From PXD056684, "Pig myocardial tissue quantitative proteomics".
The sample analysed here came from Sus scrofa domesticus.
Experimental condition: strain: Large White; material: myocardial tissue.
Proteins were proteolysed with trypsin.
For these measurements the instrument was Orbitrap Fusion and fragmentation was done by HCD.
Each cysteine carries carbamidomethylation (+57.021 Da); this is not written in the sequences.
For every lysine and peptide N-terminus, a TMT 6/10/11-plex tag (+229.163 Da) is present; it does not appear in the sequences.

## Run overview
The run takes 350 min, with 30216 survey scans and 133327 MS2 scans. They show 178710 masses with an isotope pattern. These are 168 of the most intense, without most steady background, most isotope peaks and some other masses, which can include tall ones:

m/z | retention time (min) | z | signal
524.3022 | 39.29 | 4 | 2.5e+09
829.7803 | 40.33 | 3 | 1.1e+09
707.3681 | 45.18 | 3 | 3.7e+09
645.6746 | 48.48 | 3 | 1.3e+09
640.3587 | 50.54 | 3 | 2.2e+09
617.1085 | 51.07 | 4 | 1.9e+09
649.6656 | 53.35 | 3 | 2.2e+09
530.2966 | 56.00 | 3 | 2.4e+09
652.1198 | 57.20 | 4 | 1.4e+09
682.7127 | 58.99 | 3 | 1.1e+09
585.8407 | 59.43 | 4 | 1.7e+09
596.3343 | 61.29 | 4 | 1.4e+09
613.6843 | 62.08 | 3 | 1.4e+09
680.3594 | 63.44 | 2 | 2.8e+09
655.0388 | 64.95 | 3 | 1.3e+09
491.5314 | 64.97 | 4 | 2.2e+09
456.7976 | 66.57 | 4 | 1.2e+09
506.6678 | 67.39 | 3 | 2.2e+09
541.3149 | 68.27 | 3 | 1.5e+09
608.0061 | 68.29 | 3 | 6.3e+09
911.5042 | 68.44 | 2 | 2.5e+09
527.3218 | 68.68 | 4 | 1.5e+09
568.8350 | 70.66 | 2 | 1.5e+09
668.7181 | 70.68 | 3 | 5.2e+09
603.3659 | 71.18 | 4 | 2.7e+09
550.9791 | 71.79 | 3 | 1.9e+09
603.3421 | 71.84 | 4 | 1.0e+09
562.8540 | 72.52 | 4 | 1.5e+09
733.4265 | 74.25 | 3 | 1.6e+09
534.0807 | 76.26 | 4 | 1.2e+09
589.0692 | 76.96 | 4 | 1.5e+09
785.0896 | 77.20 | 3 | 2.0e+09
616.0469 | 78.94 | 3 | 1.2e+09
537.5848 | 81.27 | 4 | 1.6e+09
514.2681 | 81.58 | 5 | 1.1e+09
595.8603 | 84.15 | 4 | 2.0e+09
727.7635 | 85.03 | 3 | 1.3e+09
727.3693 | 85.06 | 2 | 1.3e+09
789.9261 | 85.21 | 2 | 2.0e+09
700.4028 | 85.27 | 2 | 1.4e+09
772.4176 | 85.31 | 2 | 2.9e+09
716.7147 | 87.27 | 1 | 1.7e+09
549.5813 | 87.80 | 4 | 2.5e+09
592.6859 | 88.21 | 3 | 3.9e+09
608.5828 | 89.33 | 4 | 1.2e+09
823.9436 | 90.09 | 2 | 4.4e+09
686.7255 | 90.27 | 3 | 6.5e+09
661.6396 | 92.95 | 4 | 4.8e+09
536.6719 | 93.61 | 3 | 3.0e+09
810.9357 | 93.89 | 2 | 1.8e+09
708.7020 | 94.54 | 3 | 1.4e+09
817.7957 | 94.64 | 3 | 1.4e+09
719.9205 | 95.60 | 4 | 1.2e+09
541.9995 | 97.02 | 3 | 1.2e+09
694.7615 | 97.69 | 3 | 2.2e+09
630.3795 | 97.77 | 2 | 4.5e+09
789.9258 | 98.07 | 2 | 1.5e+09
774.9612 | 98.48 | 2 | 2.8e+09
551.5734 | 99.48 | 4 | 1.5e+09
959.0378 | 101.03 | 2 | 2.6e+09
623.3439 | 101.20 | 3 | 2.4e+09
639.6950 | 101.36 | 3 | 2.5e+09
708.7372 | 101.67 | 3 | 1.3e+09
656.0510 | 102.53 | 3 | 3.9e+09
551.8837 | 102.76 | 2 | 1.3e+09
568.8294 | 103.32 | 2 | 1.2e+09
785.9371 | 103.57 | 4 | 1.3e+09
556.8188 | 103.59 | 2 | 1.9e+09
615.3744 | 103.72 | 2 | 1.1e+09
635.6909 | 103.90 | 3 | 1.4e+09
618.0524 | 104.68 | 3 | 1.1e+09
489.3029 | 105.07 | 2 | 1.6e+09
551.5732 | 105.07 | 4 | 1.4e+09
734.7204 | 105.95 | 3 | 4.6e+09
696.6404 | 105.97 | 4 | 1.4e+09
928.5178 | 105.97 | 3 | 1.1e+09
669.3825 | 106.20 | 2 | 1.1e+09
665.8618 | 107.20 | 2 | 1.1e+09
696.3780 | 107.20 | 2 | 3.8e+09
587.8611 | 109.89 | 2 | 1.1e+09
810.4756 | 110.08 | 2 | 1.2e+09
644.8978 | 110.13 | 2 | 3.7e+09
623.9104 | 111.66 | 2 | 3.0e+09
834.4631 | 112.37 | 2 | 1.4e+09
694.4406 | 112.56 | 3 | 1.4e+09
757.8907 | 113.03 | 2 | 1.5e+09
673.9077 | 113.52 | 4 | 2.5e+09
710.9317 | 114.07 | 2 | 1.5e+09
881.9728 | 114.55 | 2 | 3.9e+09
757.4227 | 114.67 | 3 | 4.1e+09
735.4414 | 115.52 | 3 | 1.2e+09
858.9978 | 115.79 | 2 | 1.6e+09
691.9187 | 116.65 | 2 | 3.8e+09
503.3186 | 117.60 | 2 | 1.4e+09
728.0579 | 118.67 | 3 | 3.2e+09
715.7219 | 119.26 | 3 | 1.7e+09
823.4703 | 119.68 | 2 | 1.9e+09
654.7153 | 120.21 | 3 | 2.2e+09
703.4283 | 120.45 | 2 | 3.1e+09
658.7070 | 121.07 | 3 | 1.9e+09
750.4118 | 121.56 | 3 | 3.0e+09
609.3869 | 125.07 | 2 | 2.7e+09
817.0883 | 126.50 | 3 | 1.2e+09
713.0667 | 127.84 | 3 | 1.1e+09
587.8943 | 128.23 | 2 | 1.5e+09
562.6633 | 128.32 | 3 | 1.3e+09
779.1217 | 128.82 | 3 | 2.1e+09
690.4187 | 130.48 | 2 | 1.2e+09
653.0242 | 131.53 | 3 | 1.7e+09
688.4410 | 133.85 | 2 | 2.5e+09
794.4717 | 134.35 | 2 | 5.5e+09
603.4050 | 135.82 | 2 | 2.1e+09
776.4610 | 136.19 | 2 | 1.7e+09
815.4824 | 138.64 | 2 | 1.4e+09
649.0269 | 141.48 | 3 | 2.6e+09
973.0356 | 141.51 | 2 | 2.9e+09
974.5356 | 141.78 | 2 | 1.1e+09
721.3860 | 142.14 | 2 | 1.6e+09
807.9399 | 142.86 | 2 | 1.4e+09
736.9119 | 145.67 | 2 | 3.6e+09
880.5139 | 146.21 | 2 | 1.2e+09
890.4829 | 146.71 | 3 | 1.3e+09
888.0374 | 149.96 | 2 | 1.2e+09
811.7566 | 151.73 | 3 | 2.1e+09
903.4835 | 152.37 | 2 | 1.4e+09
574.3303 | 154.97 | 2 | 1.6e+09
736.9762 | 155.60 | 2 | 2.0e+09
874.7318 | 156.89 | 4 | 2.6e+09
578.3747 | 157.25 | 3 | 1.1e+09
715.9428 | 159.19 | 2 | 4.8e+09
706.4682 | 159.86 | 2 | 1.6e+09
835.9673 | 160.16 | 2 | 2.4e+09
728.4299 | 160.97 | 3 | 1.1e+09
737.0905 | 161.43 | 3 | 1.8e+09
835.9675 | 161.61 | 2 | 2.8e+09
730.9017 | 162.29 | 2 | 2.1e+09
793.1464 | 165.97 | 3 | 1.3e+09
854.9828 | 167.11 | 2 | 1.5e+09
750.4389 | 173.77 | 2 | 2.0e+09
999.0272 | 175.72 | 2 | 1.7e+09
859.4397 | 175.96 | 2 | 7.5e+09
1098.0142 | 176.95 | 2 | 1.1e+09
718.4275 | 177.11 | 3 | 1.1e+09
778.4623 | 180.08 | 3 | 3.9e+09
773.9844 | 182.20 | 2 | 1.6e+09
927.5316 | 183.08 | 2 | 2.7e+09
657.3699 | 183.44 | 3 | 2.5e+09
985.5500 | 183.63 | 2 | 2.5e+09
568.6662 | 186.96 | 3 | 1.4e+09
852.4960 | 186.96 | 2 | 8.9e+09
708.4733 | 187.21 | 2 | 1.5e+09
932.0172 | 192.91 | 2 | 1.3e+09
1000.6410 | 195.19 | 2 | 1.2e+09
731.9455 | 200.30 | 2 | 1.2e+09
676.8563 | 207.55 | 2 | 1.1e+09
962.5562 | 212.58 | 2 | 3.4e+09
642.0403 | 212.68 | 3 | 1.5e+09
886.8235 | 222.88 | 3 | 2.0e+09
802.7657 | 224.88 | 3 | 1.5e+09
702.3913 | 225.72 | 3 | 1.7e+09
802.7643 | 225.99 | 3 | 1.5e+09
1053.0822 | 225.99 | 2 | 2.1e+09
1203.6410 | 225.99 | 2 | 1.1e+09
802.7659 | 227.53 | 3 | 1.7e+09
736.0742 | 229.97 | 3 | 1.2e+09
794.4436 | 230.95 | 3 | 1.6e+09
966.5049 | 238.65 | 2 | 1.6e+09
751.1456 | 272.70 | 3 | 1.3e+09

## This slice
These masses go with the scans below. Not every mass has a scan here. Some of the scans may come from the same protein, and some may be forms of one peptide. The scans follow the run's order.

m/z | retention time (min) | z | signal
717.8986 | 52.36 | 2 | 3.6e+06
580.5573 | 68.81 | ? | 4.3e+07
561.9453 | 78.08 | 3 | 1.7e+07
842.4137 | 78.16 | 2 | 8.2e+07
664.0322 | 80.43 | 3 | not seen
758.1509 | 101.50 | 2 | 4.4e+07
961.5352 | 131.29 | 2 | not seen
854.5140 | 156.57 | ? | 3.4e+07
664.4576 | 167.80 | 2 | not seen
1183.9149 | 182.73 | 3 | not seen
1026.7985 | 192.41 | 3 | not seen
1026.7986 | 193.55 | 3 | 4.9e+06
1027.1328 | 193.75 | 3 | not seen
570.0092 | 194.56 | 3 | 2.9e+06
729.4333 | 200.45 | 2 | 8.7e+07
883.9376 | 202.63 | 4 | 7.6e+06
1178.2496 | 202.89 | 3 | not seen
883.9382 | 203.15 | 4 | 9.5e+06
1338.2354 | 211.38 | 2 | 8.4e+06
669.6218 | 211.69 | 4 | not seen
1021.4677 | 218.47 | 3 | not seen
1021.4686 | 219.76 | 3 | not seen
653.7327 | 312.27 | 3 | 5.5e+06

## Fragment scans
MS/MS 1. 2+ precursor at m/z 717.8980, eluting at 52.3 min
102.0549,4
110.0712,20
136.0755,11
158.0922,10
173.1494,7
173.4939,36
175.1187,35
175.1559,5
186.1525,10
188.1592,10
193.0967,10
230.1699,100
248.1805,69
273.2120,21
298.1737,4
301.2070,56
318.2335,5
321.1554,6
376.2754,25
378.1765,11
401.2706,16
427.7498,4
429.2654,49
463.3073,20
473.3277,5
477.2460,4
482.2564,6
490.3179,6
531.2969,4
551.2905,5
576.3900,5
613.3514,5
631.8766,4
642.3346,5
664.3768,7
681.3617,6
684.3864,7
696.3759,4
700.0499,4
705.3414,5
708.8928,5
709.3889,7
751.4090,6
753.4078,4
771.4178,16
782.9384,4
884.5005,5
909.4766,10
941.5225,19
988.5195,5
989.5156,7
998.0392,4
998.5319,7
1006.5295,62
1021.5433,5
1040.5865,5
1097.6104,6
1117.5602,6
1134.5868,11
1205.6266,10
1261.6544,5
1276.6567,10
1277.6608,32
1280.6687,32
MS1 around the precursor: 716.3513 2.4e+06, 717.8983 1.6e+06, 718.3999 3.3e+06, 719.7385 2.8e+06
Fragment matches: 136.0755 (Y immonium) | 158.0922 (y1-NH3) | 175.1187 (y1) | 230.1699 (intact tag) | 273.2120 (a1) | 301.2070 (b1) | 321.1554 (y2-NH3) | 378.1765 (y3-NH3) | 401.2706 (a2) | 429.2654 (b2) | 477.2460 (y4-NH3) | 551.2905 (y5) | 613.3514 (b4) | 664.3768 (y6) | 684.3864 (b5) | 708.8928 (precursor-H2O^2) | 709.3889 (precursor-NH3^2) | 751.4090 (y7) | 753.4078 (b6-H2O) | 771.4178 (b6) | 884.5005 (b7) | 909.4766 (y9) | 941.5225 (b8) | 988.5195 (y10-H2O) | 1006.5295 (y10) | 1040.5865 (b9) | 1097.6104 (b10) | 1117.5602 (y11-NH3) | 1134.5868 (y11)
Potential peptides:
* AQPSASLGVGYR	confident

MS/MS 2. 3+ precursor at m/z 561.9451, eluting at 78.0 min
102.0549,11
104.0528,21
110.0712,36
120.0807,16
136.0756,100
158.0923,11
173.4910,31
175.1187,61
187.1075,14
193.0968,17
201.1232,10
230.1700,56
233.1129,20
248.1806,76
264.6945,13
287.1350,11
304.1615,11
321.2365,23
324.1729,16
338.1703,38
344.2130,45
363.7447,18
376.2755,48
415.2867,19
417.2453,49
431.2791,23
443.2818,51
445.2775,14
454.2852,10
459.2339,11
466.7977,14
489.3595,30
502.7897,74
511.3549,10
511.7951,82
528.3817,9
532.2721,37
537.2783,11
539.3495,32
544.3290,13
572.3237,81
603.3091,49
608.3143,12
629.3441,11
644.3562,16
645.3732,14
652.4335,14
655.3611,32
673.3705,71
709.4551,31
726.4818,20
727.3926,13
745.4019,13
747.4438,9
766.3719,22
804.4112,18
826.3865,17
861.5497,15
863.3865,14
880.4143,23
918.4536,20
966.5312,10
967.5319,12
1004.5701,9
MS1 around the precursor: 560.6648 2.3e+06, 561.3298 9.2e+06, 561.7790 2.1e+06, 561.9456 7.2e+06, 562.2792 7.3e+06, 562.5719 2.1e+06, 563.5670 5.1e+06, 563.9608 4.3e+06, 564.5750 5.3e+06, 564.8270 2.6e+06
Fragment matches: 102.0549 (E immonium) | 104.0528 (M immonium) | 136.0756 (Y immonium) | 158.0923 (y1-NH3) | 175.1187 (y1) | 230.1700 (intact tag) | 287.1350 (y2-NH3) | 304.1615 (y2) | 344.2130 (b1) | 415.2867 (a2) | 417.2453 (y3) | 443.2818 (b2) | 532.2721 (y4) | 544.3290 (a3) | 572.3237 (b3) | 603.3091 (y5) | 645.3732 (a4) | 655.3611 (b4-H2O) | 673.3705 (b4) | 766.3719 (y6) | 804.4112 (b5) | 863.3865 (y7-NH3) | 880.4143 (y7) | 918.4536 (b6)
Potential peptides:
* NVETMNYADIER	confident

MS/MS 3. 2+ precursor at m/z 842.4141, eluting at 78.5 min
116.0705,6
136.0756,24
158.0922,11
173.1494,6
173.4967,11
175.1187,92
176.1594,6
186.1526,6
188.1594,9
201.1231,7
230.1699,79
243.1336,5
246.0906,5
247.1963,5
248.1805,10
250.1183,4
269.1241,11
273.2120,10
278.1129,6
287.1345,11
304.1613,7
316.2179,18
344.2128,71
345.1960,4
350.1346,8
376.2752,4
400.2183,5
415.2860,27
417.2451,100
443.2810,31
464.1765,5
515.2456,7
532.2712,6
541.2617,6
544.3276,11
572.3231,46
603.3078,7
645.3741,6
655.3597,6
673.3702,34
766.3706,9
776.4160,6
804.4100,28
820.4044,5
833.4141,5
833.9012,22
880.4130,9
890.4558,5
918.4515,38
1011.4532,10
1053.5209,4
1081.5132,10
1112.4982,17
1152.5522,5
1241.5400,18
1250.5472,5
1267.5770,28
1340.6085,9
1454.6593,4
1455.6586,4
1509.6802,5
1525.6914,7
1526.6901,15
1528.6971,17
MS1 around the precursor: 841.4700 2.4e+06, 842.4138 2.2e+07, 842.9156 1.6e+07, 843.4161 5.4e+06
The same neutral mass as scan 2, in a different charge state and at about the same time. The peaks in common include scan 2's b6, y1, y2, y3, y4, y5, y6 and y7.
Fragment matches: 136.0756 (Y immonium) | 158.0922 (y1-NH3) | 175.1187 (y1) | 230.1699 (intact tag) | 243.1336 (int IE) | 246.0906 (int MN) | 250.1183 (int NY-CO) | 278.1129 (int NY) | 287.1345 (y2-NH3) | 304.1613 (y2) | 316.2179 (a1) | 344.2128 (b1) | 350.1346 (int YAD) | 400.2183 (y3-NH3) | 415.2860 (a2) | 417.2451 (y3) | 443.2810 (b2) | 464.1765 (int NYAD) | 515.2456 (y4-NH3) | 532.2712 (y4) | 544.3276 (a3) | 572.3231 (b3) | 603.3078 (y5) | 645.3741 (a4) | 655.3597 (b4-H2O) | 673.3702 (b4) | 766.3706 (y6) | 776.4160 (a5) | 804.4100 (b5) | 833.4141 (precursor-H2O^2) | 833.9012 (precursor-NH3^2) | 880.4130 (y7) | 890.4558 (a6) | 918.4515 (b6) | 1011.4532 (y8) | 1053.5209 (a7) | 1081.5132 (b7) | 1112.4982 (y9) | 1152.5522 (b8) | 1241.5400 (y10) | 1250.5472 (b9-NH3) | 1267.5770 (b9) | 1340.6085 (y11)
Potential peptides:
* NVETMNYADIER	confident

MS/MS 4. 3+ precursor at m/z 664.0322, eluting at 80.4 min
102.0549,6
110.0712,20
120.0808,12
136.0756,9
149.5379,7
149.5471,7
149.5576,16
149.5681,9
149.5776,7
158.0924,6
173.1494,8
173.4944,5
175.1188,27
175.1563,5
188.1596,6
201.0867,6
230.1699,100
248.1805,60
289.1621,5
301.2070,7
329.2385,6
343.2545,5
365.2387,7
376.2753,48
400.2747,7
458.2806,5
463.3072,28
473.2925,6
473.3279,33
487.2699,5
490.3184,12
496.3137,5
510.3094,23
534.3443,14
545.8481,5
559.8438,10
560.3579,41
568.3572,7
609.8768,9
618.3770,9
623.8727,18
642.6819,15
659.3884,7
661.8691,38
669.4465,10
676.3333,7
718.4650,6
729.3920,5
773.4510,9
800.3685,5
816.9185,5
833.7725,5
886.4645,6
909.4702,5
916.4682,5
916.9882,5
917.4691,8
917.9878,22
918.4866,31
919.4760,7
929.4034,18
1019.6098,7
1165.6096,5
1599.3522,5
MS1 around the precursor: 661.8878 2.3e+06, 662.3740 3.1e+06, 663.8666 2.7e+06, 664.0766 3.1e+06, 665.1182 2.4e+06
Fragment matches: 102.0549 (E immonium) | 230.1699 (intact tag) | 376.2753 (y1) | 463.3072 (y2) | 487.2699 (b2) | 534.3443 (y3) | 718.4650 (y5) | 729.3920 (b4)
Potential peptides:
* QELEREEEALASK	probable

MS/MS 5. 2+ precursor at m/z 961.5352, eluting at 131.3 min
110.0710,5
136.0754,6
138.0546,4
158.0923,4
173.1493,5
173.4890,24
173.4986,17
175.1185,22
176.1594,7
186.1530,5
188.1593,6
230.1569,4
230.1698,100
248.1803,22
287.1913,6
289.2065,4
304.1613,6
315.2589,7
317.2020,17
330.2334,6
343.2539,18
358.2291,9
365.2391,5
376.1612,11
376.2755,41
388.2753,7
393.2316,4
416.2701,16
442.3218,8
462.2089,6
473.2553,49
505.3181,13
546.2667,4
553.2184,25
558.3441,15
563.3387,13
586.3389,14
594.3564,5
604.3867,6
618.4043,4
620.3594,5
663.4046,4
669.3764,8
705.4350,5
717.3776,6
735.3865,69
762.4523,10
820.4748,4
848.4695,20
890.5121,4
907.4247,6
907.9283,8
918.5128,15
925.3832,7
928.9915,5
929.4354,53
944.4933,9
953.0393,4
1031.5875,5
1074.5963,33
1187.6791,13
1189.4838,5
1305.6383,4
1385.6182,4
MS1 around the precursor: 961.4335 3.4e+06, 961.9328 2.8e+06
Fragment matches: 230.1698 (intact tag) | 289.2065 (a1) | 317.2020 (b1) | 376.2755 (y1) | 388.2753 (a2) | 416.2701 (b2) | 505.3181 (y2) | 563.3387 (b3) | 604.3867 (y3) | 620.3594 (b4) | 705.4350 (y4) | 717.3776 (b5-H2O) | 735.3865 (b5) | 762.4523 (y5) | 820.4748 (a6) | 848.4695 (b6) | 890.5121 (y7) | 1074.5963 (y9) | 1187.6791 (y10)
Potential peptides:
* SVFGDLPSGAGTVEK	confident

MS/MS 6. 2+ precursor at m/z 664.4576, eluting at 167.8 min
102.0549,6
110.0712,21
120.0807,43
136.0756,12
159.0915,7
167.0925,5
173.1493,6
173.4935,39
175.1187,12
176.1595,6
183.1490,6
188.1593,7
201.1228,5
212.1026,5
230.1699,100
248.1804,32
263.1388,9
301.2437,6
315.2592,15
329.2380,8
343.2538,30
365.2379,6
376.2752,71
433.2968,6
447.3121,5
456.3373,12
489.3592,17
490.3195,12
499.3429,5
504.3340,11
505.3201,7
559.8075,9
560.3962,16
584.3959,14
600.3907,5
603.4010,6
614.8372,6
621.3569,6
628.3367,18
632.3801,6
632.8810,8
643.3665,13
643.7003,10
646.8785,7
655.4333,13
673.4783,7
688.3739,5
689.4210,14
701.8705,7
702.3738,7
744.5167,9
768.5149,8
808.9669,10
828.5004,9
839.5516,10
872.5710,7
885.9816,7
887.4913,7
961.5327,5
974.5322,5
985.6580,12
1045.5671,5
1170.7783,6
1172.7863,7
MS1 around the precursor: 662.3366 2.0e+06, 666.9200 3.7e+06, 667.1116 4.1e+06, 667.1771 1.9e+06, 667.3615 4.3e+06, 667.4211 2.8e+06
Fragment matches: 230.1699 (intact tag) | 315.2592 (a1) | 343.2538 (b1) | 376.2752 (y1) | 456.3373 (b2) | 489.3592 (y2) | 560.3962 (y3) | 584.3959 (b3) | 655.4333 (b4) | 673.4783 (y4) | 744.5167 (y5) | 768.5149 (b5) | 839.5516 (b6) | 872.5710 (y6) | 985.6580 (y7)
Potential peptides:
* ILQAIALK	confident

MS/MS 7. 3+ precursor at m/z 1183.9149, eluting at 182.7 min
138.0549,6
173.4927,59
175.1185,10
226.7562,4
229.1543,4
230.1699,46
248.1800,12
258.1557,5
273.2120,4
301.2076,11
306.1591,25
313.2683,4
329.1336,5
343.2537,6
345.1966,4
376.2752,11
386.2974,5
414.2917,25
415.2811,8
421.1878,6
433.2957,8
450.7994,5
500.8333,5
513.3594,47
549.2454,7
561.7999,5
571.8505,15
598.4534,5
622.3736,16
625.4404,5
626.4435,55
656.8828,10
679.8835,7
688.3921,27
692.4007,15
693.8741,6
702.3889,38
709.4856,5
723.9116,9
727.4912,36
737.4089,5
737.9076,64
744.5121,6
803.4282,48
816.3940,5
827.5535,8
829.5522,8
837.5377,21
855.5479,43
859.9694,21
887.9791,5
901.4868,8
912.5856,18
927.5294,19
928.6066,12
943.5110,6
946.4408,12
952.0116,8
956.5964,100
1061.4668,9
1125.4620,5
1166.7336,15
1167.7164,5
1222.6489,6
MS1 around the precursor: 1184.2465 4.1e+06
Fragment matches: 175.1185 (y1) | 230.1699 (intact tag) | 306.1591 (y2) | 343.2537 (b1) | 415.2811 (b3^2) | 421.1878 (y3) | 450.7994 (b4^2) | 549.2454 (y4) | 571.8505 (b6^2) | 622.3736 (b7^2) | 693.8741 (b8-NH3^2) | 702.3889 (b8^2) | 737.9076 (b9^2) | 803.4282 (b10^2) | 829.5522 (b3) | 859.9694 (b11^2) | 901.4868 (b12-H2O^2) | 946.4408 (y8-CH4SO) | 952.0116 (b13-H2O^2) | 1061.4668 (y9-CH4SO) | 1125.4620 (y9)
Potential peptides:
* LKEAQNTCAMLTTFNEIDM[Oxidation]SNIQDMR selected as M+1	confident

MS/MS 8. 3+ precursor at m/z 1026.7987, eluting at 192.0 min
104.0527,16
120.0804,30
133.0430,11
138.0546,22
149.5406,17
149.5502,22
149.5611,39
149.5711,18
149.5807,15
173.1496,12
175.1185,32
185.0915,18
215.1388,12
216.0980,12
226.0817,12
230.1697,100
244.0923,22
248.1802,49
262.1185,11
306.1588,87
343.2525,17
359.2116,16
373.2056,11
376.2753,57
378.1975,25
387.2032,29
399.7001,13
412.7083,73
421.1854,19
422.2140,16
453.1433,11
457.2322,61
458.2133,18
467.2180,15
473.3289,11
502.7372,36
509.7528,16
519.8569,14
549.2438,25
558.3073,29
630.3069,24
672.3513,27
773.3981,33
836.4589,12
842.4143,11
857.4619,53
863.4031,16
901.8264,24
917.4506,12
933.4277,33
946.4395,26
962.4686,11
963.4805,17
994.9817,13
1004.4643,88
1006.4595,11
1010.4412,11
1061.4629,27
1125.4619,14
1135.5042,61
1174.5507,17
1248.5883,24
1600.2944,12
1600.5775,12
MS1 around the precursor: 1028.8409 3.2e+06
Fragment matches: 104.0527 (M immonium) | 120.0804 (F immonium) | 133.0430 (C(cam) immonium) | 175.1185 (y1) | 230.1697 (intact tag) | 306.1588 (y2) | 359.2116 (b1) | 421.1854 (y3) | 549.2438 (y4) | 558.3073 (b3) | 672.3513 (b4) | 773.3981 (b5) | 863.4031 (y7) | 933.4277 (b6) | 946.4395 (y8-CH4SO) | 1004.4643 (b7) | 1010.4412 (y8) | 1061.4629 (y9-CH4SO) | 1125.4619 (y9) | 1135.5042 (b8) | 1174.5507 (y10-CH4SO) | 1248.5883 (b9)
Potential peptides:
* EAQNTCAMLTTFNEIDM[Oxidation]SNIQDMR	confident

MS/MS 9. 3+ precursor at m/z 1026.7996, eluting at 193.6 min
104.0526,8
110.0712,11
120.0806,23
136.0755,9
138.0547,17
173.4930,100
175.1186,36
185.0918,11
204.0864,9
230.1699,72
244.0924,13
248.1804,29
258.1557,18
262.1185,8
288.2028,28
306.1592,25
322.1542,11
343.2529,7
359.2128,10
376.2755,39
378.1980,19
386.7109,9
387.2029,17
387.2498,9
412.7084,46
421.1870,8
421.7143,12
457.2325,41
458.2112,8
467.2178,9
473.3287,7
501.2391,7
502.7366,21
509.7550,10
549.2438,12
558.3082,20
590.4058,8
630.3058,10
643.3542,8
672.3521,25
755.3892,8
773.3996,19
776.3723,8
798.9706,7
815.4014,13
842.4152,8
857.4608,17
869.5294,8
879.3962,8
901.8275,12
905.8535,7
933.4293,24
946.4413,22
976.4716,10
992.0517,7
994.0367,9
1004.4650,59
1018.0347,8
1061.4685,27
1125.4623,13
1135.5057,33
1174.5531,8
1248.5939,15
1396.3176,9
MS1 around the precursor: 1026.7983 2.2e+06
Same precursor as scan 8, but 2 min later. Recurring here: scan 8's b7, b8, b9, y1, y2, y3, y4 and y9.
Fragment matches: 104.0526 (M immonium) | 120.0806 (F immonium) | 175.1186 (y1) | 230.1699 (intact tag) | 306.1592 (y2) | 359.2128 (b1) | 421.1870 (y3) | 549.2438 (y4) | 558.3082 (b3) | 672.3521 (b4) | 755.3892 (b5-H2O) | 773.3996 (b5) | 776.3723 (y6) | 933.4293 (b6) | 946.4413 (y8-CH4SO) | 976.4716 (a7) | 1004.4650 (b7) | 1061.4685 (y9-CH4SO) | 1125.4623 (y9) | 1135.5057 (b8) | 1174.5531 (y10-CH4SO) | 1248.5939 (b9)
Potential peptides:
* EAQNTCAMLTTFNEIDM[Oxidation]SNIQDMR	confident

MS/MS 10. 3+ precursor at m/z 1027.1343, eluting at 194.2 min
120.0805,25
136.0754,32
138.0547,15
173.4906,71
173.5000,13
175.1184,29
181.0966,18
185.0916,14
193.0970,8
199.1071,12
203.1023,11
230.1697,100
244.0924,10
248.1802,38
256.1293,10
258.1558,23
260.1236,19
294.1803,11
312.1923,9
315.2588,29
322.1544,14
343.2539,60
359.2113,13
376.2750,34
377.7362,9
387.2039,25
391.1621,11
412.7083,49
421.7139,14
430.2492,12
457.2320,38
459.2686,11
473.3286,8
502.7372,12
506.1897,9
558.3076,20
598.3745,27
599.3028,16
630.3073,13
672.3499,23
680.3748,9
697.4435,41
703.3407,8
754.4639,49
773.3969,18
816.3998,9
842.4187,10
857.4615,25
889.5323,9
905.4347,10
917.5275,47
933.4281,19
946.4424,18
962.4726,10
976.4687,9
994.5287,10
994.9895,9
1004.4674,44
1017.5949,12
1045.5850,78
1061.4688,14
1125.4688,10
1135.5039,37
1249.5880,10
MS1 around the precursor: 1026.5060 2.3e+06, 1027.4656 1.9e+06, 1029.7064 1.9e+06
Fragment matches: 120.0805 (F immonium) | 175.1184 (y1) | 230.1697 (intact tag) | 258.1558 (y2-CH4SO) | 322.1544 (y2) | 359.2113 (b1) | 430.2492 (b2) | 558.3076 (b3) | 672.3499 (b4) | 773.3969 (b5) | 905.4347 (a6) | 933.4281 (b6) | 946.4424 (y8-CH4SO) | 976.4687 (a7) | 1004.4674 (b7) | 1061.4688 (y9-CH4SO) | 1125.4688 (y9) | 1135.5039 (b8)
Potential peptides:
* EAQNTCAMLTTFNEIDMSNIQDM[Oxidation]R selected as M+1	probable

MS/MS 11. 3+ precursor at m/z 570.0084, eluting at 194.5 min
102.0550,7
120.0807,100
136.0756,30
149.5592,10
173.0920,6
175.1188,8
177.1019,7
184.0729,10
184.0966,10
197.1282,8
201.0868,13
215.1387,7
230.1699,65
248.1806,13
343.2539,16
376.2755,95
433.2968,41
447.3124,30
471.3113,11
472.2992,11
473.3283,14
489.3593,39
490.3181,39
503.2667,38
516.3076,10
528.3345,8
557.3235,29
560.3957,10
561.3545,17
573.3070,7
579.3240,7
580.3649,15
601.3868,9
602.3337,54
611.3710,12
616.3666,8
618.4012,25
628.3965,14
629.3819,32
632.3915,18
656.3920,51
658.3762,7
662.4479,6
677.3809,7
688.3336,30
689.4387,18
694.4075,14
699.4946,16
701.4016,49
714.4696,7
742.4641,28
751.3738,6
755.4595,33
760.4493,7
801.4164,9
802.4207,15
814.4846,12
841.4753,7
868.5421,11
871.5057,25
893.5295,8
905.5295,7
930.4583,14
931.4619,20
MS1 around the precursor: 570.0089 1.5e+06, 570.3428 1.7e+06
Fragment matches: 102.0550 (E immonium) | 120.0807 (F immonium) | 230.1699 (intact tag) | 376.2755 (y1) | 489.3593 (y2) | 503.2667 (b3) | 602.3337 (b4) | 618.4012 (y3) | 689.4387 (y4) | 701.4016 (b5) | 814.4846 (b6) | 871.5057 (b7) | 893.5295 (y6)
Potential peptides:
* ASDVVLGFAELK selected as M+1	confident

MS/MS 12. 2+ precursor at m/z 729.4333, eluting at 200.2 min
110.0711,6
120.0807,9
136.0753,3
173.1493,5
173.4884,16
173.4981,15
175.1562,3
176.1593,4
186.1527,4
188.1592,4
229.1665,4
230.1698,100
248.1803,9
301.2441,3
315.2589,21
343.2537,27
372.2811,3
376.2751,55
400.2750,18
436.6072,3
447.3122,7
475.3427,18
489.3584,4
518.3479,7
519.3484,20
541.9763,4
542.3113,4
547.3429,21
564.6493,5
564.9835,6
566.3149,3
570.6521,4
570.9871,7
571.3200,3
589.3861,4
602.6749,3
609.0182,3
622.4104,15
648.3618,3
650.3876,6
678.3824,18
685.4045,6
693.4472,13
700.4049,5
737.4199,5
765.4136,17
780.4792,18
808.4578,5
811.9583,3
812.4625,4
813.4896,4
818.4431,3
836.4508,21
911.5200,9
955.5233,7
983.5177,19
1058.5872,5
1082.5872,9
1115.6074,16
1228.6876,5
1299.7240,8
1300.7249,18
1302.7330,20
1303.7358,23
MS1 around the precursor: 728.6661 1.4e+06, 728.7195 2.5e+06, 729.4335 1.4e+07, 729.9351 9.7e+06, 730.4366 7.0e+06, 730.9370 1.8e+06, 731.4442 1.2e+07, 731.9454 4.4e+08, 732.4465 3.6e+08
Fragment matches: 120.0807 (F immonium) | 230.1698 (intact tag) | 315.2589 (a1) | 343.2537 (b1) | 372.2811 (a2) | 376.2751 (y1) | 400.2750 (b2) | 475.3427 (y2) | 519.3484 (a3) | 547.3429 (b3) | 622.4104 (y3) | 650.3876 (a4) | 678.3824 (b4) | 693.4472 (y4) | 737.4199 (a5) | 765.4136 (b5) | 780.4792 (y5) | 808.4578 (a6) | 818.4431 (b6-H2O) | 836.4508 (b6) | 911.5200 (y6) | 955.5233 (a7) | 983.5177 (b7) | 1058.5872 (y7) | 1082.5872 (b8) | 1115.6074 (y8)
Potential peptides:
* LGFMSAFVK	confident

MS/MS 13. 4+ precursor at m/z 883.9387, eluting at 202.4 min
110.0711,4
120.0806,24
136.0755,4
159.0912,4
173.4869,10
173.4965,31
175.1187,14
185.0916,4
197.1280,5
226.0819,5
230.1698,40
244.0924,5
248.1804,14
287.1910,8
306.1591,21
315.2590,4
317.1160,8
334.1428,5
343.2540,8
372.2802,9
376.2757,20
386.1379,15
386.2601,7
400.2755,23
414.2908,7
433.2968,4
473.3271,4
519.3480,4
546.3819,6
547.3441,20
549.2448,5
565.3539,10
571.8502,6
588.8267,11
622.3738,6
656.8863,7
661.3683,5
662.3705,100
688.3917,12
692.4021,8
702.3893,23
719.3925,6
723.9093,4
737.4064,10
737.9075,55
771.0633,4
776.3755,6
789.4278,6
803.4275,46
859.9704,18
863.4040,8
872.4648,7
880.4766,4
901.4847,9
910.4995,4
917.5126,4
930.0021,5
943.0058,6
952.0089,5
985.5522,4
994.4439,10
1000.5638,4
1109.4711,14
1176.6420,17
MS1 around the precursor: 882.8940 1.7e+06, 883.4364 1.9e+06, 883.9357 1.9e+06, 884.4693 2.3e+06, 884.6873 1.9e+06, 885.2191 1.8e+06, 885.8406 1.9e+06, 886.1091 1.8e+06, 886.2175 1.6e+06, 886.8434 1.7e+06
Compared with scan 9, the neutral mass is about 454.35 Da heavier. Shared peaks include that scan's y1, y2, y4 and y6.
Fragment matches: 120.0806 (F immonium) | 175.1187 (y1) | 230.1698 (intact tag) | 306.1591 (y2) | 315.2590 (a1) | 343.2540 (b1) | 549.2448 (y4) | 571.8502 (b6^2) | 622.3738 (b7^2) | 702.3893 (b8^2) | 737.9075 (b9^2) | 776.3755 (y6) | 803.4275 (b10^2) | 859.9704 (b11^2) | 863.4040 (y7) | 901.4847 (b12-H2O^2) | 910.4995 (b12^2) | 952.0089 (b13-H2O^2) | 994.4439 (y8) | 1109.4711 (y9)
Potential peptides:
* LKEAQNTCAMLTTFNEIDMSNIQDMR	confident

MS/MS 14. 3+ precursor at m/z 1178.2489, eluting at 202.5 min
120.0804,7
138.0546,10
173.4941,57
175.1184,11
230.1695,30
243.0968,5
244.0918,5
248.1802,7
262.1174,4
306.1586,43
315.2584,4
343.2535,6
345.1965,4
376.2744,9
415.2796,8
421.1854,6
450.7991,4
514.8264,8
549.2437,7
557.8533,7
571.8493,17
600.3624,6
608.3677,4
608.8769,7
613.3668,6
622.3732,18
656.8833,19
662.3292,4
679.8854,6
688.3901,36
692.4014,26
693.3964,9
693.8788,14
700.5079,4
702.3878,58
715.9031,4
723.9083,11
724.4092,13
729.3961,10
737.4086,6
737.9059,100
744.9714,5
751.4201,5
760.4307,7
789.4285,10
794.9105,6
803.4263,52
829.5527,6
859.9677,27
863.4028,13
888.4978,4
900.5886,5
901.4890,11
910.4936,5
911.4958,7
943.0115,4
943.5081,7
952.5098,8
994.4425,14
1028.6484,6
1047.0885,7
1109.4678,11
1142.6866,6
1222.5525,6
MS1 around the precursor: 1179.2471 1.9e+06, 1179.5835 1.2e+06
The same neutral mass as scan 13, in a different charge state and at about the same time. Shared peaks include that scan's b11^2, b12^2, y1, y2, y4, y7, y8 and y9.
Fragment matches: 120.0804 (F immonium) | 175.1184 (y1) | 230.1695 (intact tag) | 244.0918 (int NE) | 262.1174 (int FN) | 306.1586 (y2) | 315.2584 (a1) | 343.2535 (b1) | 415.2796 (b3^2) | 421.1854 (y3) | 450.7991 (b4^2) | 514.8264 (b5^2) | 549.2437 (y4) | 571.8493 (b6^2) | 613.3668 (b7-H2O^2) | 622.3732 (b7^2) | 662.3292 (y5) | 693.8788 (b8-NH3^2) | 700.5079 (b2) | 702.3878 (b8^2) | 729.3961 (b9-NH3^2) | 737.9059 (b9^2) | 794.9105 (b10-NH3^2) | 803.4263 (b10^2) | 829.5527 (b3) | 859.9677 (b11^2) | 863.4028 (y7) | 900.5886 (b4) | 901.4890 (b12-H2O^2) | 910.4936 (b12^2) | 952.5098 (b13-NH3^2) | 994.4425 (y8) | 1028.6484 (b5) | 1109.4678 (y9) | 1142.6866 (b6) | 1222.5525 (y10)
Potential peptides:
* LKEAQNTCAMLTTFNEIDMSNIQDMR	confident

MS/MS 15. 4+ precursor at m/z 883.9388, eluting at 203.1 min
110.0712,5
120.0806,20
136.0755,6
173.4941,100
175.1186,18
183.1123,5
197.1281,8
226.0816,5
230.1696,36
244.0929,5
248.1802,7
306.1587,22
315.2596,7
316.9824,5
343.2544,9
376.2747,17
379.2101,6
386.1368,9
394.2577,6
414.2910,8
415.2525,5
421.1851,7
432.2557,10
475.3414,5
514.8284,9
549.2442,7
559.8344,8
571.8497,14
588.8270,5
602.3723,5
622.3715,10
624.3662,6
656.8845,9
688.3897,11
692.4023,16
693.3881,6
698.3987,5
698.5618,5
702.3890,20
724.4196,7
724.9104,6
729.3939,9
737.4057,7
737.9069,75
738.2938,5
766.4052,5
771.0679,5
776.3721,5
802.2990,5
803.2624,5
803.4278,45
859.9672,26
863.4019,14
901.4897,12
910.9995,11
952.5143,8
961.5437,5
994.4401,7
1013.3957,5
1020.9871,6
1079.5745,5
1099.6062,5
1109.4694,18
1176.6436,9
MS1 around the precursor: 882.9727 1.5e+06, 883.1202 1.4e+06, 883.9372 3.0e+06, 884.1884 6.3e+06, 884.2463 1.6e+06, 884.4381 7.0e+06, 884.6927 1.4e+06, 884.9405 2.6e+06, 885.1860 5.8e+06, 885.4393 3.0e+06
Same precursor as scan 13. Recurring here: scan 13's b11^2, y1, y2, y4, y6, y7, y8 and y9.
Fragment matches: 120.0806 (F immonium) | 175.1186 (y1) | 226.0816 (int NE-H2O) | 230.1696 (intact tag) | 244.0929 (int NE) | 306.1587 (y2) | 315.2596 (a1) | 343.2544 (b1) | 421.1851 (y3) | 514.8284 (b5^2) | 549.2442 (y4) | 571.8497 (b6^2) | 622.3715 (b7^2) | 693.3881 (b8-H2O^2) | 702.3890 (b8^2) | 729.3939 (b9-NH3^2) | 737.9069 (b9^2) | 776.3721 (y6) | 803.4278 (b10^2) | 859.9672 (b11^2) | 863.4019 (y7) | 901.4897 (b12-H2O^2) | 994.4401 (y8) | 1109.4694 (y9)
Potential peptides:
* LKEAQNTCAMLTTFNEIDMSNIQDMR	confident

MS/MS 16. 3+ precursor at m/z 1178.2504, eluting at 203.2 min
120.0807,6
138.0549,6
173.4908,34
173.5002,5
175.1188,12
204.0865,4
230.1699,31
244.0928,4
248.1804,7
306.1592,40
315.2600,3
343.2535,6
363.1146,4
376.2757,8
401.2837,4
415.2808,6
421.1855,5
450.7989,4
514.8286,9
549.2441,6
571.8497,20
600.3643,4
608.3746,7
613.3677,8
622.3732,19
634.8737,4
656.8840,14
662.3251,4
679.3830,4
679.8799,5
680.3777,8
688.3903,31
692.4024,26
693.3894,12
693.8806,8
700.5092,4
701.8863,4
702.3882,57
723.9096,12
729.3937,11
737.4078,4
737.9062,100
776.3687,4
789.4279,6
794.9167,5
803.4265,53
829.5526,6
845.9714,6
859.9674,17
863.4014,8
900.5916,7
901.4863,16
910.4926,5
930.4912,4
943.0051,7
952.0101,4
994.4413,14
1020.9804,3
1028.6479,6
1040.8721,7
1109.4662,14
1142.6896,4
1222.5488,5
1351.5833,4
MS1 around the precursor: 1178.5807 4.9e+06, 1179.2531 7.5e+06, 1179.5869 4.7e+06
Same neutral mass as scan 15, in a different charge state and at about the same time. Shared peaks include that scan's y1, y2, y3, y4, y6, y7, y8 and y9.
Fragment matches: 120.0807 (F immonium) | 175.1188 (y1) | 230.1699 (intact tag) | 244.0928 (int NE) | 306.1592 (y2) | 315.2600 (a1) | 343.2535 (b1) | 363.1146 (int CAM) | 415.2808 (b3^2) | 421.1855 (y3) | 450.7989 (b4^2) | 514.8286 (b5^2) | 549.2441 (y4) | 571.8497 (b6^2) | 613.3677 (b7-H2O^2) | 622.3732 (b7^2) | 662.3251 (y5) | 693.3894 (b8-H2O^2) | 693.8806 (b8-NH3^2) | 700.5092 (b2) | 702.3882 (b8^2) | 729.3937 (b9-NH3^2) | 737.9062 (b9^2) | 776.3687 (y6) | 794.9167 (b10-NH3^2) | 803.4265 (b10^2) | 829.5526 (b3) | 859.9674 (b11^2) | 863.4014 (y7) | 900.5916 (b4) | 901.4863 (b12-H2O^2) | 910.4926 (b12^2) | 952.0101 (b13-H2O^2) | 994.4413 (y8) | 1028.6479 (b5) | 1109.4662 (y9) | 1142.6896 (b6) | 1222.5488 (y10) | 1351.5833 (y11)
Potential peptides:
* LKEAQNTCAMLTTFNEIDMSNIQDMR	confident

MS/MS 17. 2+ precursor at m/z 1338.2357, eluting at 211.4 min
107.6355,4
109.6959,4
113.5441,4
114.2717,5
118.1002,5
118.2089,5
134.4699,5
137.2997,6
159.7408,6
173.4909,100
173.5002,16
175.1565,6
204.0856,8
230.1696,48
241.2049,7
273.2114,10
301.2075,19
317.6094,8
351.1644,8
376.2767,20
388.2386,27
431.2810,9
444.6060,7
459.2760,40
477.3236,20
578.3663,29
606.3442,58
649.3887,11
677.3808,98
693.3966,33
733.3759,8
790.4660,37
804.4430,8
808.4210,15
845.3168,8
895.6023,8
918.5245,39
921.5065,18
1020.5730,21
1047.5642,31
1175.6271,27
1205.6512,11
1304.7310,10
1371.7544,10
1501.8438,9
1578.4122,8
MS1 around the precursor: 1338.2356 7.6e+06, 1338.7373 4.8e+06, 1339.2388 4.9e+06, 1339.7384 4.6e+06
Fragment matches: 230.1696 (intact tag) | 273.2114 (a1) | 301.2075 (b1) | 376.2767 (y1) | 388.2386 (b2) | 431.2810 (a3) | 459.2760 (b3) | 477.3236 (y2) | 578.3663 (y3) | 606.3442 (b4) | 649.3887 (a5) | 677.3808 (b5) | 693.3966 (y4) | 790.4660 (b6) | 808.4210 (y5) | 918.5245 (b7) | 921.5065 (y6) | 1020.5730 (y7) | 1047.5642 (b8) | 1175.6271 (b9) | 1205.6512 (y9) | 1304.7310 (y10) | 1371.7544 (b11)
Potential peptides:
* ASAFALQEQPVVNAVIDDTTK	confident

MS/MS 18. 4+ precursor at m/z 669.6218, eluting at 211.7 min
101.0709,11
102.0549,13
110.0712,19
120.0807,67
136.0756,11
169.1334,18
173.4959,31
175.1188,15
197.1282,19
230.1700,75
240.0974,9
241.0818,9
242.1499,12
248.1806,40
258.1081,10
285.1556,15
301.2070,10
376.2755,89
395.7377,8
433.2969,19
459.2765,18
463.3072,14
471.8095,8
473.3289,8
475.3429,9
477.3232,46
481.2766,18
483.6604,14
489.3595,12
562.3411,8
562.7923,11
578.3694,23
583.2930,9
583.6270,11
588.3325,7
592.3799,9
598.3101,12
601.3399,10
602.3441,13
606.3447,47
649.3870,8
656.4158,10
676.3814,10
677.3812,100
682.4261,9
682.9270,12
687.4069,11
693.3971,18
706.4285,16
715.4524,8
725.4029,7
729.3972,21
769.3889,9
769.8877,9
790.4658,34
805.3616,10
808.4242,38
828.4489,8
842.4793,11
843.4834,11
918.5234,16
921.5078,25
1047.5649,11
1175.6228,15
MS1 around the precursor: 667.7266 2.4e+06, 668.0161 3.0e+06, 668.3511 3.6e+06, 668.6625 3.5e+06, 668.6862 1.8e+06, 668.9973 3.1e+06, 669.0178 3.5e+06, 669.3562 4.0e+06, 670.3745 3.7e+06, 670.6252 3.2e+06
The same neutral mass as scan 17, at another charge and at about the same time. Recurring here: scan 17's b8, b9, y1, y2, y3, y4, y5 and y6.
Fragment matches: 101.0709 (Q immonium) | 102.0549 (E immonium) | 120.0807 (F immonium) | 169.1334 (int PV-CO) | 197.1282 (int PV) | 230.1700 (intact tag) | 240.0974 (int QE-H2O) | 242.1499 (int LQ) | 258.1081 (int QE) | 285.1556 (int VNA) | 301.2070 (b1) | 376.2755 (y1) | 459.2765 (b3) | 477.3232 (y2) | 481.2766 (int PVVNA) | 578.3694 (y3) | 588.3325 (b4-H2O) | 606.3447 (b4) | 649.3870 (a5) | 677.3812 (b5) | 693.3971 (y4) | 790.4658 (b6) | 808.4242 (y5) | 918.5234 (b7) | 921.5078 (y6) | 1047.5649 (b8) | 1175.6228 (b9)
Potential peptides:
* ASAFALQEQPVVNAVIDDTTK	confident

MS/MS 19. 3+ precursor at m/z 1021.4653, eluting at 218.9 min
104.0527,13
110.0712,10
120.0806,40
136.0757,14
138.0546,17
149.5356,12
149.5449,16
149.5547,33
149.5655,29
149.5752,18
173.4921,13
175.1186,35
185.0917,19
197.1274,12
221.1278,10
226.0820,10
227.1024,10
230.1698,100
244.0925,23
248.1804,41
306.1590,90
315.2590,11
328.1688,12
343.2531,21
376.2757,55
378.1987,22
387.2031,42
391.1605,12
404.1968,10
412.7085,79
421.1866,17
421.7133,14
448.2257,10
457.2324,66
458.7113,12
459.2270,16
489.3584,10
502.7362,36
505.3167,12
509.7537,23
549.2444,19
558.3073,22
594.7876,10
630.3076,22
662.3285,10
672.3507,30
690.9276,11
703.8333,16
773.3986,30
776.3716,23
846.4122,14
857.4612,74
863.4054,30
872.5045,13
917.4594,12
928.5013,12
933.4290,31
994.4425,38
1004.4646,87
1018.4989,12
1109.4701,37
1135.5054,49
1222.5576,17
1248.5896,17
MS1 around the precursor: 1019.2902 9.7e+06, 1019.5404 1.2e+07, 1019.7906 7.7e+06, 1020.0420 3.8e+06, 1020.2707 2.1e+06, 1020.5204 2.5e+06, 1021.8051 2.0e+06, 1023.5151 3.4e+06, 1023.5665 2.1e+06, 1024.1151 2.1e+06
Against scan 8, the neutral mass is about 16.00 Da lighter. Recurring here: scan 8's b7, b8, b9, y1, y2, y3, y4 and y7. Shifted by that mass: scan 8's y8 to 994.4425, y9 to 1109.4701.
Fragment matches: 104.0527 (M immonium) | 120.0806 (F immonium) | 175.1186 (y1) | 230.1698 (intact tag) | 306.1590 (y2) | 391.1605 (int FNE) | 421.1866 (y3) | 549.2444 (y4) | 558.3073 (b3) | 662.3285 (y5) | 672.3507 (b4) | 773.3986 (b5) | 776.3716 (y6) | 863.4054 (y7) | 933.4290 (b6) | 994.4425 (y8) | 1004.4646 (b7) | 1109.4701 (y9) | 1135.5054 (b8) | 1222.5576 (y10) | 1248.5896 (b9)
Potential peptides:
* EAQNTCAMLTTFNEIDMSNIQDMR	confident

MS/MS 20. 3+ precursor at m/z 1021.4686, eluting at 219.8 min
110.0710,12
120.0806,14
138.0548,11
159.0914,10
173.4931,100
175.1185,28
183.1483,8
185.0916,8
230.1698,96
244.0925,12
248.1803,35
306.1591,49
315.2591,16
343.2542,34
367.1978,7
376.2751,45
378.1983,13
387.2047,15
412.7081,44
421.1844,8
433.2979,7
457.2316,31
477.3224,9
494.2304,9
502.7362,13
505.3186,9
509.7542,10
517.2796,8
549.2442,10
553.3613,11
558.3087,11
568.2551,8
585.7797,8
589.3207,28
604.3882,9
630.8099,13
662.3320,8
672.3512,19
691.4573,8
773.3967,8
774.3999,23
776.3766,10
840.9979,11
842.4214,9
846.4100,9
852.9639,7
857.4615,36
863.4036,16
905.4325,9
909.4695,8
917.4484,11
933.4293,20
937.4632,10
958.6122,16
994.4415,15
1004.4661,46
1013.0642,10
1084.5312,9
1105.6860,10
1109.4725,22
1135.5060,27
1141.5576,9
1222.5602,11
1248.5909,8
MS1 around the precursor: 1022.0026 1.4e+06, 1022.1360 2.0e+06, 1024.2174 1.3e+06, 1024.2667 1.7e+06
Same precursor as scan 19. Recurring here: scan 19's y3, y4, y5, y6, y7, y8, y9 and y10.
Fragment matches: 120.0806 (F immonium) | 175.1185 (y1) | 230.1698 (intact tag) | 306.1591 (y2) | 421.1844 (y3) | 549.2442 (y4) | 558.3087 (b3) | 662.3320 (y5) | 672.3512 (b4) | 773.3967 (b5) | 776.3766 (y6) | 863.4036 (y7) | 905.4325 (a6) | 933.4293 (b6) | 994.4415 (y8) | 1004.4661 (b7) | 1109.4725 (y9) | 1135.5060 (b8) | 1222.5602 (y10) | 1248.5909 (b9)
Potential peptides:
* EAQNTCAMLTTFNEIDMSNIQDMR	confident
Apparently also in the isolation window: IMDANYFGPITLTK, charge 2, m/z 1021.57; its peaks: 376.2751 (y1) | 477.3224 (y2) | 589.3207 (b3) | 691.4573 (y4) | 774.3999 (b5) | 937.4632 (b6) | 958.6122 (y7) | 1084.5312 (b7) | 1105.6860 (y8) | 1141.5576 (b8)

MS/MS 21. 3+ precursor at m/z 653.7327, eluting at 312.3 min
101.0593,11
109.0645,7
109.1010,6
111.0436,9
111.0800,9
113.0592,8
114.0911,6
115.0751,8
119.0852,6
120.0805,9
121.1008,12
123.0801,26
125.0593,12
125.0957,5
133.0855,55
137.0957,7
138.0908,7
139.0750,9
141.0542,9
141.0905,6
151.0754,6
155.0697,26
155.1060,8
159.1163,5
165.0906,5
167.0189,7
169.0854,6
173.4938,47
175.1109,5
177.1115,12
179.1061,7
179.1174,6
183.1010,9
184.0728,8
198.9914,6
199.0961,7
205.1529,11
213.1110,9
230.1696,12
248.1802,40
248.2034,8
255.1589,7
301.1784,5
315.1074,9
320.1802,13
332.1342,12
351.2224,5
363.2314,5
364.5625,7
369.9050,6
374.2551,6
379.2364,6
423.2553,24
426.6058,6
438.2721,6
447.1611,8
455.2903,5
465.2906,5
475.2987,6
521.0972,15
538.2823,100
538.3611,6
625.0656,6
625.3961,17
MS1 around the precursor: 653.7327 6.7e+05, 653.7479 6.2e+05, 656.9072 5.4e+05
Fragment matches: 230.1696 (intact tag) | 423.2553 (b3-H2O) | 475.2987 (y4^2) | 625.3961 (b5)
Potential peptides:
* GPGLAIQSGDKTK	possible

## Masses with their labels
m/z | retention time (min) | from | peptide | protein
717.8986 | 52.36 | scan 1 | AQPSASLGVGYR | RBM14
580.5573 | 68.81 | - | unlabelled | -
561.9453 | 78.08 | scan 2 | NVETMNYADIER | DLST
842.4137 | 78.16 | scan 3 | NVETMNYADIER | DLST
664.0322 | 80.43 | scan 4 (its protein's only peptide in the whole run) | QELEREEEALASK | Smoothelin (A0A8D0QDF3) (rests on one peptide)
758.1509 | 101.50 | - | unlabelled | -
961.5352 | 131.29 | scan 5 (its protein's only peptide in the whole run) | SVFGDLPSGAGTVEK | GALM (rests on one peptide)
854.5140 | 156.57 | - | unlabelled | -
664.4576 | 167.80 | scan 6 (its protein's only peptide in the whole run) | ILQAIALK | PGM2 (rests on one peptide)
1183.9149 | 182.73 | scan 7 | LKEAQNTCAMLTTFNEIDM[Oxidation]SNIQDMR selected as M+1 | DLST
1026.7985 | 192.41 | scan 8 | EAQNTCAMLTTFNEIDM[Oxidation]SNIQDMR | DLST
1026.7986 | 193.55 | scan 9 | EAQNTCAMLTTFNEIDM[Oxidation]SNIQDMR | DLST
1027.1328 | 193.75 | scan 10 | EAQNTCAMLTTFNEIDMSNIQDM[Oxidation]R selected as M+1 | DLST
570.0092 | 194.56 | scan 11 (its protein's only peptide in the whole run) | ASDVVLGFAELK selected as M+1 | GALM (rests on one peptide)
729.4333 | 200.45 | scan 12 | LGFMSAFVK | DLST
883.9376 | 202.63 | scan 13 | LKEAQNTCAMLTTFNEIDMSNIQDMR | DLST
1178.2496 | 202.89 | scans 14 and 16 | LKEAQNTCAMLTTFNEIDMSNIQDMR | DLST
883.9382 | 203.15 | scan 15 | LKEAQNTCAMLTTFNEIDMSNIQDMR | DLST
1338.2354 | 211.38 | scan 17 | ASAFALQEQPVVNAVIDDTTK | DLST
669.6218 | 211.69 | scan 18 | ASAFALQEQPVVNAVIDDTTK | DLST
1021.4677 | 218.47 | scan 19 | EAQNTCAMLTTFNEIDMSNIQDMR | DLST
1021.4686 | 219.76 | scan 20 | EAQNTCAMLTTFNEIDMSNIQDMR | DLST
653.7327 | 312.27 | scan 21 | GPGLAIQSGDKTK (only a guess) | RBM14, if the peptide is right

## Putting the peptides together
- Scans 2, 3, 7, 8, 9, 10, 12, 13, 14, 15, 16, 17, 18, 19 and 20: 5 peptides of Dihydrolipoyllysine-residue succinyltransferase component of 2-oxoglutarate dehydrogenase complex, mitochondrial (DLST, Q9N0F1). These scans cover residues 240-265, 280-309 and 336-347 of its 455 residues.
- Scans 5 and 11: 2 peptides of Galactose mutarotase (GALM, Q9GKX6). These scans cover residues 7-21 and 52-63 of its 342 residues.